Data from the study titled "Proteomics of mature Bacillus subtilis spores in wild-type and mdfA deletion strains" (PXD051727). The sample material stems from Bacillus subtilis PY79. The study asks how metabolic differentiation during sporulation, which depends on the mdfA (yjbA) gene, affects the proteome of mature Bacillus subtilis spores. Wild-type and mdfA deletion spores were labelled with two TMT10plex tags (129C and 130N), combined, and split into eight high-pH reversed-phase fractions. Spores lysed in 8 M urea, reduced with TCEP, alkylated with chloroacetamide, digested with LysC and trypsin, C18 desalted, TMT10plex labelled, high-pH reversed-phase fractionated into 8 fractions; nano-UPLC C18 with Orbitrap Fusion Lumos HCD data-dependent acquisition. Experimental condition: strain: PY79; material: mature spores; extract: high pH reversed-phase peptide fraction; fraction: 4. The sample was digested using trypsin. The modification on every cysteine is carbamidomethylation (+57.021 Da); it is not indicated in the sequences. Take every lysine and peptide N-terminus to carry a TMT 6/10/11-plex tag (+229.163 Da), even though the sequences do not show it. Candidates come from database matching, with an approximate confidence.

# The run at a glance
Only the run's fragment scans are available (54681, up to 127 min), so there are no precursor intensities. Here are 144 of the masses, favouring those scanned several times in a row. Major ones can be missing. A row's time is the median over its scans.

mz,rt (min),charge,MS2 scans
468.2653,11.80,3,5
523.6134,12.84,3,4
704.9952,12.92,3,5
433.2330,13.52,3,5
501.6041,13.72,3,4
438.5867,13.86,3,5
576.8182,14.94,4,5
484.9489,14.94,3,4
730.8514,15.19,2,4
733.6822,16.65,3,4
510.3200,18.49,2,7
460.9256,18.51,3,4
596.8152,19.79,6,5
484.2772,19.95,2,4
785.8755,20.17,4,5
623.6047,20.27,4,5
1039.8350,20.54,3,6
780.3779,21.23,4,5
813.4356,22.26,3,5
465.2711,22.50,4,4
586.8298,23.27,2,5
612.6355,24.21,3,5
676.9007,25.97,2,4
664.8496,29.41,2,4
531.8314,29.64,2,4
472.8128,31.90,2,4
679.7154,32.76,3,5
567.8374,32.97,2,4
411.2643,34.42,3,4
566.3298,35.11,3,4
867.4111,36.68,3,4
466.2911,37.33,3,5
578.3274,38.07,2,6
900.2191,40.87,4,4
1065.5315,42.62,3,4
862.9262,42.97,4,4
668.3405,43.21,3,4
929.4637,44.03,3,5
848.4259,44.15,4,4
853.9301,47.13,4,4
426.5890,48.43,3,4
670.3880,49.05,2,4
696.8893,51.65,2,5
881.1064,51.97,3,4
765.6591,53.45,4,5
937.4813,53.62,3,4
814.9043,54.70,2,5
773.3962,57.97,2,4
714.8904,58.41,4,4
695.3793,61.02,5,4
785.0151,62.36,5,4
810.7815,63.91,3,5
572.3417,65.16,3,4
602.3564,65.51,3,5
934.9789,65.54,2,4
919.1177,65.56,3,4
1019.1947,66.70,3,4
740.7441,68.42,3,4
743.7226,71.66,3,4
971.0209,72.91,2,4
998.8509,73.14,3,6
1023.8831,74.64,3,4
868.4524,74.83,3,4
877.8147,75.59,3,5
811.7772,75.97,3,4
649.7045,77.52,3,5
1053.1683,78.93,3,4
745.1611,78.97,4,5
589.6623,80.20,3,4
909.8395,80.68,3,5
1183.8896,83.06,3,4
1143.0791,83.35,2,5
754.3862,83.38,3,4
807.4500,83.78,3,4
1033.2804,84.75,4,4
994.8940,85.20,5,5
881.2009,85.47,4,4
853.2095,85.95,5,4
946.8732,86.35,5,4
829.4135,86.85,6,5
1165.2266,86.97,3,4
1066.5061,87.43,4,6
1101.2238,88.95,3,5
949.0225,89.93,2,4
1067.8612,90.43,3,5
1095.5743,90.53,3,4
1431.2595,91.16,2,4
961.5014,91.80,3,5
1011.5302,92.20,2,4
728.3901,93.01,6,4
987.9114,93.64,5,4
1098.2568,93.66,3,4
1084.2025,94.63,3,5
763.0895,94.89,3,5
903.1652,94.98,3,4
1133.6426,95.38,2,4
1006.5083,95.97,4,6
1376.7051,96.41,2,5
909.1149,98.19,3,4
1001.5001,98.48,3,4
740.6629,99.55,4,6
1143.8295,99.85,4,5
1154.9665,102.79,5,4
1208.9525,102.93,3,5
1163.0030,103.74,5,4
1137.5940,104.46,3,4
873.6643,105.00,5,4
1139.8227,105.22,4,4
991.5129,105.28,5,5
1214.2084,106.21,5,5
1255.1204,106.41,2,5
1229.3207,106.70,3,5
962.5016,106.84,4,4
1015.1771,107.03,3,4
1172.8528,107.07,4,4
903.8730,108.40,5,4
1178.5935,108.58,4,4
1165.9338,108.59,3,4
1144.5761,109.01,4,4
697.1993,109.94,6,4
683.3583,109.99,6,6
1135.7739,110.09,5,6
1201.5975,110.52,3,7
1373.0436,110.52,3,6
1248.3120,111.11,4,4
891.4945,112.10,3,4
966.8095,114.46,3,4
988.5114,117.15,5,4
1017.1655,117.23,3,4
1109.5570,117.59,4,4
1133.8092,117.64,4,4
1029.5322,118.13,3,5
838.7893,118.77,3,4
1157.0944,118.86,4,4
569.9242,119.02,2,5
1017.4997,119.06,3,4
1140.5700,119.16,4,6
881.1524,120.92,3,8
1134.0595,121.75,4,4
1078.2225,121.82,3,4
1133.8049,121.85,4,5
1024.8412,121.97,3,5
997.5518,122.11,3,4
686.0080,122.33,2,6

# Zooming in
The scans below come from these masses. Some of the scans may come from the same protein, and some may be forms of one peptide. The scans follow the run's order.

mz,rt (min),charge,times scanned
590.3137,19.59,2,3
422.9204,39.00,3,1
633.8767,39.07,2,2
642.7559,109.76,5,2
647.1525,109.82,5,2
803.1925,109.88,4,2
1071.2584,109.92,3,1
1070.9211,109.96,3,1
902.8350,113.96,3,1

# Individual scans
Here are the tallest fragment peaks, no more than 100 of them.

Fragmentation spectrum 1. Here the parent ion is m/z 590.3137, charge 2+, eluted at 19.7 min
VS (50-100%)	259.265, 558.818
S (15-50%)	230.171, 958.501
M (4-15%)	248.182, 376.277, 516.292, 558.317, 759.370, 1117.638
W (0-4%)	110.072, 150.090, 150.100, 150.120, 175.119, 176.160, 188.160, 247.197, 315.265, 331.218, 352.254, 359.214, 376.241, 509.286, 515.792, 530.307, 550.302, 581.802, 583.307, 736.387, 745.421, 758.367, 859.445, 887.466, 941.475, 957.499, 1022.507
Ion assignments: none made
Interpretation: unidentified

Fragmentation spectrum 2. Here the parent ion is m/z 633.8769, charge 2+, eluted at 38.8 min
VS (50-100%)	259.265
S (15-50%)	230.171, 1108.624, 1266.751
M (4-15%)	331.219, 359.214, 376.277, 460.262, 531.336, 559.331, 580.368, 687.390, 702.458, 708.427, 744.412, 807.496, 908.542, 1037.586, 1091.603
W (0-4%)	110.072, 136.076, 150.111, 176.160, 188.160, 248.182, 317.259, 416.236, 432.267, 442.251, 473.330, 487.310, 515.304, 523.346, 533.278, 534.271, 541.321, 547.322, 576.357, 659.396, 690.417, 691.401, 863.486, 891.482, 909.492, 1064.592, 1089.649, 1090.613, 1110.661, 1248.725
Ion assignments: y1 at 376.277 | y2 at 523.346 | y3 at 580.368 | y4 at 708.427 | y5 at 807.496 | y6 at 908.542 | b1 at 359.214 | b2 at 460.262 | b3 at 559.331 | b4 at 687.390 | b5 at 744.412 | b6 at 891.482 | y4-H2O at 690.417 | y4-NH3 at 691.401 | b2-H2O at 442.251 | b3-H2O at 541.321 | a1 at 331.219 | a2 at 432.267 | a3 at 531.336 | a4 at 659.396 | a6 at 863.486 | parent at 1266.751 | tag ion at 230.171
Interpretation: ETVQGFK 0.99
From: ATP synthase subunit beta (atpD, P37809)

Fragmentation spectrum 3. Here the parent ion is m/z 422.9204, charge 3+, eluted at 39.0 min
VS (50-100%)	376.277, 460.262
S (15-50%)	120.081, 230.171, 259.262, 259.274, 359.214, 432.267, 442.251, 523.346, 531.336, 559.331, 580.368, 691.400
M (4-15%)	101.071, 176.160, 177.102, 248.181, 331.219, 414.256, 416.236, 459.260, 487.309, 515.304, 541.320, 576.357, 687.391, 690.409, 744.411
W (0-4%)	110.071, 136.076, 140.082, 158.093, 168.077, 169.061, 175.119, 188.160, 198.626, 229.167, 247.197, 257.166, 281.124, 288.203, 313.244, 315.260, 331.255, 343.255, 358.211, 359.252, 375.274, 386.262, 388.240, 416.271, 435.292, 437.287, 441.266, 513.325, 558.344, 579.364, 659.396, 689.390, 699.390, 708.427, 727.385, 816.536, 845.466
Same neutral mass as scan 2, at another charge and at about the same time. Recurring here: that scan's b2, b3, b4, b5, y1, y2, y3 and y4.
Ion assignments: y1 at 376.277 | y2 at 523.346 | y3 at 580.368 | y4 at 708.427 | b1 at 359.214 | b2 at 460.262 | b3 at 559.331 | b4 at 687.391 | b5 at 744.411 | y1-NH3 at 359.252 | y4-NH3 at 691.400 | b2-H2O at 442.251 | b3-H2O at 541.320 | b5-NH3 at 727.385 | a1 at 331.219 | a2 at 432.267 | a3 at 531.336 | a4 at 659.396 | immonium Q at 101.071 | immonium F at 120.081 | tag ion at 230.171
Interpretation: ETVQGFK 0.99
From: ATP synthase subunit beta (atpD, P37809)

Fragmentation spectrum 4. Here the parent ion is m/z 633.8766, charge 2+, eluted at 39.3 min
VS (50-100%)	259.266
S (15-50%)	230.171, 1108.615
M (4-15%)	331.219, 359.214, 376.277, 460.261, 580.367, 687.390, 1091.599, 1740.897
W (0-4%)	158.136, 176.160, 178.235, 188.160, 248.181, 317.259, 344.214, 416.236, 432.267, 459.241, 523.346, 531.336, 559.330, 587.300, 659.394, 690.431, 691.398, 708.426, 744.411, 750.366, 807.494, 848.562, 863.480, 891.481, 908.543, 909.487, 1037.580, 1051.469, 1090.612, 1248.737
The same precursor as scan 2. The peaks in common include that scan's b5, b6, y1, y2, y3, y4, y5 and y6.
Ion assignments: y1 at 376.277 | y2 at 523.346 | y3 at 580.367 | y4 at 708.426 | y5 at 807.494 | y6 at 908.543 | b1 at 359.214 | b2 at 460.261 | b3 at 559.330 | b4 at 687.390 | b5 at 744.411 | b6 at 891.481 | y4-NH3 at 691.398 | a1 at 331.219 | a2 at 432.267 | a3 at 531.336 | a4 at 659.394 | a6 at 863.480 | tag ion at 230.171
Interpretation: ETVQGFK 0.99
From: ATP synthase subunit beta (atpD, P37809)
Apparently also in the isolation window: NDQYWDKDK/3 at m/z 633.68, with b2 at 459.241 | b3 at 587.300 | b4 at 750.366 | y3 at 848.562 | b6 at 1051.469

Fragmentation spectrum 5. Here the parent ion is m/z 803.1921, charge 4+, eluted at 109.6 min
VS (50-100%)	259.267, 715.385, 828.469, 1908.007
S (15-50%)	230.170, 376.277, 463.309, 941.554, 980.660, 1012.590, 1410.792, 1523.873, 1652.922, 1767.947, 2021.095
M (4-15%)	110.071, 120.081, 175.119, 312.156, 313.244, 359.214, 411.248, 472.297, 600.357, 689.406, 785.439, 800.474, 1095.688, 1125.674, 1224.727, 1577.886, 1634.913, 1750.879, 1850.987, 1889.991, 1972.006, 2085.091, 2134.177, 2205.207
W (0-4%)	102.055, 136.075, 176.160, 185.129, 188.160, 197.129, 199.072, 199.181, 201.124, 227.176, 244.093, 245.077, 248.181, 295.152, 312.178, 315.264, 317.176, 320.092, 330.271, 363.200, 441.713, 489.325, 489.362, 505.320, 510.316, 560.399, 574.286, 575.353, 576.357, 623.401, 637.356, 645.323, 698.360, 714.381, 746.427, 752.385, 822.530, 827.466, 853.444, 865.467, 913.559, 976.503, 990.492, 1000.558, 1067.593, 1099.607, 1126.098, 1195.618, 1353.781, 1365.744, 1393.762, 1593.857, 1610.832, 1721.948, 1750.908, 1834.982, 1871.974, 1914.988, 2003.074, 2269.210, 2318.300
Ion assignments: y1 at 175.119 | y2 at 312.178 | y3 at 411.248 | y4 at 510.316 | y5 at 623.401 | y6 at 980.660 | y7 at 1095.688 | y8 at 1224.727 | y9 at 1353.781 | y10 at 1410.792 | y11 at 1523.873 | y12 at 1652.922 | y13 at 1767.947 | y14 at 1914.988 | y15 at 1972.006 | y16 at 2085.091 | y18 at 2269.210 | b1 at 359.214 | b2 at 472.297 | b3 at 600.357 | b4 at 715.385 | b5 at 828.469 | b6 at 941.554 | b7 at 1012.590 | b8 at 1125.674 | y2-NH3 at 295.152 | y10-NH3 at 1393.762 | y12-H2O at 1634.913 | y13-NH3 at 1750.908 | y14-CH4SO at 1850.987 | y15-CH4SO at 1908.007 | y16-CH4SO at 2021.095 | y17-CH4SO at 2134.177 | y18-CH4SO at 2205.207 | y18-H2O²⁺ at 1126.098 | y19-CH4SO at 2318.300 | b4-NH3 at 698.360 | a5 at 800.474 | a6 at 913.559 | int. IA at 185.129 | int. II-CO at 199.181 | int. II at 227.176 | int. QD at 244.093 | int. DE at 245.077 | int. GM(ox)D at 320.092 | immonium E at 102.055 | immonium H at 110.071 | tag ion at 230.170
Interpretation: ELQDIIAILGM(ox)DELGEEDKLVVHR 0.99
From: ATP synthase subunit beta (atpD, P37809)

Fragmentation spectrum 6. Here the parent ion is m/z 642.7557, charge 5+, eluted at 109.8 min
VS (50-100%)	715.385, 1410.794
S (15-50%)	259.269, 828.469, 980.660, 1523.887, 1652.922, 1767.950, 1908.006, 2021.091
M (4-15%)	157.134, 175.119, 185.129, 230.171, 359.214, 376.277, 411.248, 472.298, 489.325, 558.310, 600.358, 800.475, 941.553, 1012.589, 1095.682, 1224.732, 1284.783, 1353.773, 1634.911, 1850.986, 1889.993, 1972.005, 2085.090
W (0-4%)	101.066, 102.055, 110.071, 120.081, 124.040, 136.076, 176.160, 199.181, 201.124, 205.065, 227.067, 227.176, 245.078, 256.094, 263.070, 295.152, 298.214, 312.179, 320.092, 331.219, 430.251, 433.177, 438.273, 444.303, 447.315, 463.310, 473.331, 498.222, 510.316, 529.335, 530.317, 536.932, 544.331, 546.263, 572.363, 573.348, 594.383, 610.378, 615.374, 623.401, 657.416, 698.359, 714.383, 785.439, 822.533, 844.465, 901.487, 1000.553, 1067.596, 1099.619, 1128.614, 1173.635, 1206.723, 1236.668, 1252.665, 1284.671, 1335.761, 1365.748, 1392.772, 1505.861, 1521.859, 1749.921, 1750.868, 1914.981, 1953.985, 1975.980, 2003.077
Same neutral mass as scan 5, at another charge and at about the same time. Shared peaks include that scan's y9, y10, y11, y12, y13, y14, y15 and y16.
Ion assignments: y1 at 175.119 | y2 at 312.179 | y3 at 411.248 | y4 at 510.316 | y5 at 623.401 | y6 at 980.660 | y7 at 1095.682 | y8 at 1224.732 | y9 at 1353.773 | y10 at 1410.794 | y11 at 1523.887 | y12 at 1652.922 | y13 at 1767.950 | y14 at 1914.981 | y15 at 1972.005 | y16 at 2085.090 | b1 at 359.214 | b2 at 472.298 | b3 at 600.358 | b4 at 715.385 | b5 at 828.469 | b6 at 941.553 | b7 at 1012.589 | y2-NH3 at 295.152 | y8-H2O at 1206.723 | y9-H2O at 1335.761 | y10-H2O at 1392.772 | y11-H2O at 1505.861 | y12-H2O at 1634.911 | y14-CH4SO at 1850.986 | y15-CH4SO at 1908.006 | y15-H2O at 1953.985 | y16-CH4SO at 2021.091 | b4-NH3 at 698.359 | a1 at 331.219 | a2 at 444.303 | a3 at 572.363 | a5 at 800.475 | int. IA-CO at 157.134 | int. IA at 185.129 | int. II-CO at 199.181 | int. GM(ox) at 205.065 | int. DE-H2O at 227.067 | int. II at 227.176 | int. DE at 245.078 | int. M(ox)D at 263.070 | int. IIA at 298.214 | int. GM(ox)D at 320.092 | int. LGM(ox)D at 433.177 | immonium E at 102.055 | immonium H at 110.071 | tag ion at 230.171
Interpretation: ELQDIIAILGM(ox)DELGEEDKLVVHR 0.99
From: ATP synthase subunit beta (atpD, P37809)

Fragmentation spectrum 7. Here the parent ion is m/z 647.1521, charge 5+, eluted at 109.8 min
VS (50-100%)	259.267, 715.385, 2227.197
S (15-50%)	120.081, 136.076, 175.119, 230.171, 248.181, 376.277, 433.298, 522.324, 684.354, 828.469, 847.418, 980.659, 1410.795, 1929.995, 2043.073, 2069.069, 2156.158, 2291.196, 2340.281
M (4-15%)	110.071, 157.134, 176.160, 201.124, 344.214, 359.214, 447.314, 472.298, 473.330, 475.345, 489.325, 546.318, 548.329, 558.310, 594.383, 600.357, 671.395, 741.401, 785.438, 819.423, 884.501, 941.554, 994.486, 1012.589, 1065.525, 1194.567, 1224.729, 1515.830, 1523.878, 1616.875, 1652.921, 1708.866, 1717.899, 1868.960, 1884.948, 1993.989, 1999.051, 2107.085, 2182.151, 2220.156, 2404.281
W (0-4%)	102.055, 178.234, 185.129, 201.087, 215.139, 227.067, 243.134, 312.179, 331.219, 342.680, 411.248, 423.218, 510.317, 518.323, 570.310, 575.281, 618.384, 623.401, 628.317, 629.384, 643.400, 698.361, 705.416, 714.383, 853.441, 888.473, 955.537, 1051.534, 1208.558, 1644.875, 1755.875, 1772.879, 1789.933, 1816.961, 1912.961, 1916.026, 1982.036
Relative to scan 6, the neutral mass is about 21.98 Da heavier. Recurring here: scan 6's y3, y4, y5, y6, y8, y10, y11 and y12. Shifted by that mass: scan 6's y13 to 1789.933, y15 to 1993.989, y16 to 2107.085.
Ion assignments: y1 at 175.119 | y2 at 312.179 | y3 at 411.248 | y4 at 510.317 | y5 at 623.401 | y6 at 980.659 | y8 at 1224.729 | y10 at 1410.795 | y11 at 1523.878 | y12 at 1652.921 | y13 at 1789.933 | y15 at 1993.989 | y16 at 2107.085 | y17 at 2220.156 | y18 at 2291.196 | y19 at 2404.281 | b1 at 359.214 | b2 at 472.298 | b3 at 600.357 | b4 at 715.385 | b5 at 828.469 | b6 at 941.554 | b7 at 1012.589 | b13 at 1708.866 | y15-CH4SO at 1929.995 | y16-CH4SO at 2043.073 | y17-CH4SO at 2156.158 | y18-CH4SO at 2227.197 | y19-CH4SO at 2340.281 | b4-NH3 at 698.361 | b12-CH4SO at 1515.830 | b13-CH4SO at 1644.875 | a1 at 331.219 | immonium E at 102.055 | immonium H at 110.071 | tag ion at 230.171
Interpretation: ELQDIIAILGM(ox)DELGEEDKLVVHR + a sodium ion in place of a proton (+21.982 Da) (site open) 0.90
From: ATP synthase subunit beta (atpD, P37809)

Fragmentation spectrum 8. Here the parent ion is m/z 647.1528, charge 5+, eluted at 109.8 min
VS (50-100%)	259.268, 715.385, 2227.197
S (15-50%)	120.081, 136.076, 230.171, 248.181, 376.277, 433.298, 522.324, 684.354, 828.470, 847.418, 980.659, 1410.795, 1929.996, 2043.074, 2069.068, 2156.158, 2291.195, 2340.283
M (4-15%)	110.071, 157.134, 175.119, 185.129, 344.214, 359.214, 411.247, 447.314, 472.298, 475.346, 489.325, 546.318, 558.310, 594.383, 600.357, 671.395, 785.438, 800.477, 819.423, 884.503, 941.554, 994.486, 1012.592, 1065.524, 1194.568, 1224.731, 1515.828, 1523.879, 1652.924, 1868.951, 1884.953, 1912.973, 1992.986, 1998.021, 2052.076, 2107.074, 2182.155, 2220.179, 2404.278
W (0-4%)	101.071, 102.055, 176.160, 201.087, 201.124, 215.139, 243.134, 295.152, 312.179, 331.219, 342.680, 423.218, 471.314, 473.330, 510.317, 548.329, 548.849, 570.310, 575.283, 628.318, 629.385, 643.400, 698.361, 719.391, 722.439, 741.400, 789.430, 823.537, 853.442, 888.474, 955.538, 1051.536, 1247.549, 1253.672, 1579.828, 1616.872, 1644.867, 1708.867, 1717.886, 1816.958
The same precursor as scan 7 and at about the same time. Shared peaks include scan 7's y6, y8, y10, y11, y12, y16, y18 and y19.
Ion assignments: y1 at 175.119 | y2 at 312.179 | y3 at 411.247 | y4 at 510.317 | y6 at 980.659 | y8 at 1224.731 | y10 at 1410.795 | y11 at 1523.879 | y12 at 1652.924 | y16 at 2107.074 | y18 at 2291.195 | y19 at 2404.278 | b1 at 359.214 | b2 at 472.298 | b3 at 600.357 | b4 at 715.385 | b5 at 828.470 | b6 at 941.554 | b7 at 1012.592 | b12 at 1579.828 | b13 at 1708.867 | y2-NH3 at 295.152 | y15-CH4SO at 1929.996 | y16-CH4SO at 2043.074 | y17-CH4SO at 2156.158 | y18-CH4SO at 2227.197 | y19-CH4SO at 2340.283 | b4-NH3 at 698.361 | b12-CH4SO at 1515.828 | b13-CH4SO at 1644.867 | a1 at 331.219 | a5 at 800.477 | immonium Q at 101.071 | immonium E at 102.055 | immonium H at 110.071 | tag ion at 230.171
Interpretation: ELQDIIAILGM(ox)DELGEEDKLVVHR + a sodium ion in place of a proton (+21.982 Da) (site open) 0.90
From: ATP synthase subunit beta (atpD, P37809)

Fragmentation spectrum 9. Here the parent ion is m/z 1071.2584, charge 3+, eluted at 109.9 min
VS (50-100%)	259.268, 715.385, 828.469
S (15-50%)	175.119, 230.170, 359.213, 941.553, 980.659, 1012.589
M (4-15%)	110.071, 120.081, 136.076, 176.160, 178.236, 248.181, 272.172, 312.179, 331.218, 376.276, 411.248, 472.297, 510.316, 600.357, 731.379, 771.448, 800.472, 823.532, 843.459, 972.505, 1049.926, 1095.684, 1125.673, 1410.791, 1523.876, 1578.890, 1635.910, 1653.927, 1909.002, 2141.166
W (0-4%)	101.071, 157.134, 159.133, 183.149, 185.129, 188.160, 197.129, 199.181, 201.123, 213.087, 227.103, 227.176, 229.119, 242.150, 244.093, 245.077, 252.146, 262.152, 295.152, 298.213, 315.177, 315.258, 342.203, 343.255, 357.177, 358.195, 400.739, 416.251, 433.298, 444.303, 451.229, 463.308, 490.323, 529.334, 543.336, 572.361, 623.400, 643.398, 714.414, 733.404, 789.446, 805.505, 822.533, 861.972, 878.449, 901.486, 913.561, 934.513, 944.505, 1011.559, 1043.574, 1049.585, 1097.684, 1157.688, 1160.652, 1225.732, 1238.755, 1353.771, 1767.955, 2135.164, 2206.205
Ion assignments: y1 at 175.119 | y2 at 312.179 | y3 at 411.248 | y4 at 510.316 | y5 at 623.400 | y6 at 980.659 | y7 at 1095.684 | y9 at 1353.771 | y10 at 1410.791 | y11 at 1523.876 | y13 at 1767.955 | b1 at 359.213 | b2 at 472.297 | b3 at 600.357 | b4 at 715.385 | b5 at 828.469 | b6 at 941.553 | b7 at 1012.589 | b8 at 1125.673 | b9 at 1238.755 | y2-NH3 at 295.152 | a1 at 331.218 | a2 at 444.303 | a3 at 572.361 | a5 at 800.472 | a6 at 913.561 | a8 at 1097.684 | int. IA-CO at 157.134 | int. IA at 185.129 | int. II-CO at 199.181 | int. DI-CO at 201.123 | int. II at 227.176 | int. DI at 229.119 | int. LQ at 242.150 | int. QD at 244.093 | int. DE at 245.077 | int. IIA at 298.213 | int. DII at 342.203 | int. LQD at 357.177 | int. EEDK at 731.379 | immonium Q at 101.071 | immonium H at 110.071 | tag ion at 230.170
Interpretation: ELQDIIAILGM(ox)DELGEEDKLVVHR isolated at M+2 0.99
From: ATP synthase subunit beta (atpD, P37809)

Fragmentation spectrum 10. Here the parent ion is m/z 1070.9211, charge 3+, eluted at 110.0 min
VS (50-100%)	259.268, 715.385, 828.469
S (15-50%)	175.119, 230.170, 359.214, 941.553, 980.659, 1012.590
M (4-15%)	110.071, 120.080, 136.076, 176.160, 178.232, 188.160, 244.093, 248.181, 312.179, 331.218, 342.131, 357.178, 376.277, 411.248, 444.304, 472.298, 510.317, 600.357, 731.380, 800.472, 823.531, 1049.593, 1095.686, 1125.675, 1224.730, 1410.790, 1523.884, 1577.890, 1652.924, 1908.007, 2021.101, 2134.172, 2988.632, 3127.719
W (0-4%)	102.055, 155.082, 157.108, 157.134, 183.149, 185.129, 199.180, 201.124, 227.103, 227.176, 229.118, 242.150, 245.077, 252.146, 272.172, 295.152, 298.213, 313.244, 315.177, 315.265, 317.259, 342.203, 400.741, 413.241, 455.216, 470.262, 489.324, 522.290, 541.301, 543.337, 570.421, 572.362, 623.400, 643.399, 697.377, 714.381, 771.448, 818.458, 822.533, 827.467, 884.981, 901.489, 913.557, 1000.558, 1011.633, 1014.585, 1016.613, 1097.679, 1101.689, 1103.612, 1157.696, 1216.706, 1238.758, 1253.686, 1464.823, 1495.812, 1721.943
Ion assignments: y1 at 175.119 | y2 at 312.179 | y3 at 411.248 | y4 at 510.317 | y5 at 623.400 | y6 at 980.659 | y7 at 1095.686 | y8 at 1224.730 | y10 at 1410.790 | y11 at 1523.884 | y12 at 1652.924 | b1 at 359.214 | b2 at 472.298 | b3 at 600.357 | b4 at 715.385 | b5 at 828.469 | b6 at 941.553 | b7 at 1012.590 | b8 at 1125.675 | b9 at 1238.758 | y1-H2O at 157.108 | y2-NH3 at 295.152 | y12-NH3²⁺ at 818.458 | y15-CH4SO at 1908.007 | y16-CH4SO at 2021.101 | y17-CH4SO at 2134.172 | b4-H2O at 697.377 | a1 at 331.218 | a2 at 444.304 | a3 at 572.362 | a5 at 800.472 | a6 at 913.557 | a8 at 1097.679 | int. IA-CO at 157.134 | int. IA at 185.129 | int. II-CO at 199.180 | int. DI-CO at 201.124 | int. II at 227.176 | int. DI at 229.118 | int. LQ at 242.150 | int. QD at 244.093 | int. DE at 245.077 | int. IIA at 298.213 | int. DII at 342.203 | int. LQD at 357.178 | int. DIIA at 413.241 | int. LQDI at 470.262 | int. KLV at 570.421 | int. EEDK at 731.380 | immonium E at 102.055 | immonium H at 110.071 | tag ion at 230.170
Interpretation: ELQDIIAILGM(ox)DELGEEDKLVVHR isolated at M+1 0.99
From: ATP synthase subunit beta (atpD, P37809)

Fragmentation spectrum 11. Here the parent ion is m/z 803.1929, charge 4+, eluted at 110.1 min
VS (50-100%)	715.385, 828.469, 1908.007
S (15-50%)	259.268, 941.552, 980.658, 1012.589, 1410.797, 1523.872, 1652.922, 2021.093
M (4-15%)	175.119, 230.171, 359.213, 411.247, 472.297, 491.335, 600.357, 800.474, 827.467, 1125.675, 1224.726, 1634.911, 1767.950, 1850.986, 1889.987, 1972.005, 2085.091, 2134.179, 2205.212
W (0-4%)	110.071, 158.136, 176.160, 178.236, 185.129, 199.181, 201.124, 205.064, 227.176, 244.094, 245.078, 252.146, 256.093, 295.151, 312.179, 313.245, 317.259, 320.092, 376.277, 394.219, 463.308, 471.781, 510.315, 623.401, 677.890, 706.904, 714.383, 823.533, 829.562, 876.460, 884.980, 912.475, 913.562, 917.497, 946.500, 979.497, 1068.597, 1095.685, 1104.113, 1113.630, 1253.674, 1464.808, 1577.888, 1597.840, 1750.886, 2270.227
The same neutral mass as scan 6, in a different charge state and at about the same time. Recurring here: scan 6's y7, y8, y10, y11, y12, y13, y15 and y16.
Ion assignments: y1 at 175.119 | y2 at 312.179 | y3 at 411.247 | y4 at 510.315 | y5 at 623.401 | y6 at 980.658 | y7 at 1095.685 | y8 at 1224.726 | y10 at 1410.797 | y11 at 1523.872 | y12 at 1652.922 | y13 at 1767.950 | y15 at 1972.005 | y16 at 2085.091 | b1 at 359.213 | b2 at 472.297 | b3 at 600.357 | b4 at 715.385 | b5 at 828.469 | b6 at 941.552 | b7 at 1012.589 | b8 at 1125.675 | y2-NH3 at 295.151 | y3-NH3 at 394.219 | y12-H2O at 1634.911 | y14-CH4SO at 1850.986 | y15-CH4SO at 1908.007 | y16-CH4SO at 2021.093 | y17-CH4SO at 2134.179 | y18-CH4SO at 2205.212 | a5 at 800.474 | a6 at 913.562 | int. IA at 185.129 | int. II-CO at 199.181 | int. GM(ox) at 205.064 | int. II at 227.176 | int. QD at 244.094 | int. DE at 245.078 | int. GM(ox)D at 320.092 | immonium H at 110.071 | tag ion at 230.171
Interpretation: ELQDIIAILGM(ox)DELGEEDKLVVHR 0.99
From: ATP synthase subunit beta (atpD, P37809)

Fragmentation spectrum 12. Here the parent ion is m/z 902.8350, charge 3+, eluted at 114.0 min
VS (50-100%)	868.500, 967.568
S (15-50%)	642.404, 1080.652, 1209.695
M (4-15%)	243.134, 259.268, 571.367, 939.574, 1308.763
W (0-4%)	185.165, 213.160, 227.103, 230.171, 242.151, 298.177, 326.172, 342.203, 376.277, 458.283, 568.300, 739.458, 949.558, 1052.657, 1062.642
Ion assignments: none made
Interpretation: unknown

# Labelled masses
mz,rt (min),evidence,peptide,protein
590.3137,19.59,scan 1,unknown,-
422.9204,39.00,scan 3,ETVQGFK,atpD
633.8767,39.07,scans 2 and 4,ETVQGFK,atpD
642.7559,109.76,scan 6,ELQDIIAILGM(ox)DELGEEDKLVVHR,atpD
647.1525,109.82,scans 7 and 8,ELQDIIAILGM(ox)DELGEEDKLVVHR with a sodium ion in place of a proton (+21.982 Da) (unlocalised),atpD
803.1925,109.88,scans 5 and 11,ELQDIIAILGM(ox)DELGEEDKLVVHR,atpD
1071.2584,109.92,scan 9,ELQDIIAILGM(ox)DELGEEDKLVVHR isolated at M+2,atpD
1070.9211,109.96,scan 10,ELQDIIAILGM(ox)DELGEEDKLVVHR isolated at M+1,atpD
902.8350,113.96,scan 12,unknown,-

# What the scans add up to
- Scans 2, 3, 4, 5, 6, 7, 8, 9, 10 and 11: 2 peptides of ATP synthase subunit beta (atpD, P37809). These scans cover residues 379-402 and 432-438 of its 473 residues.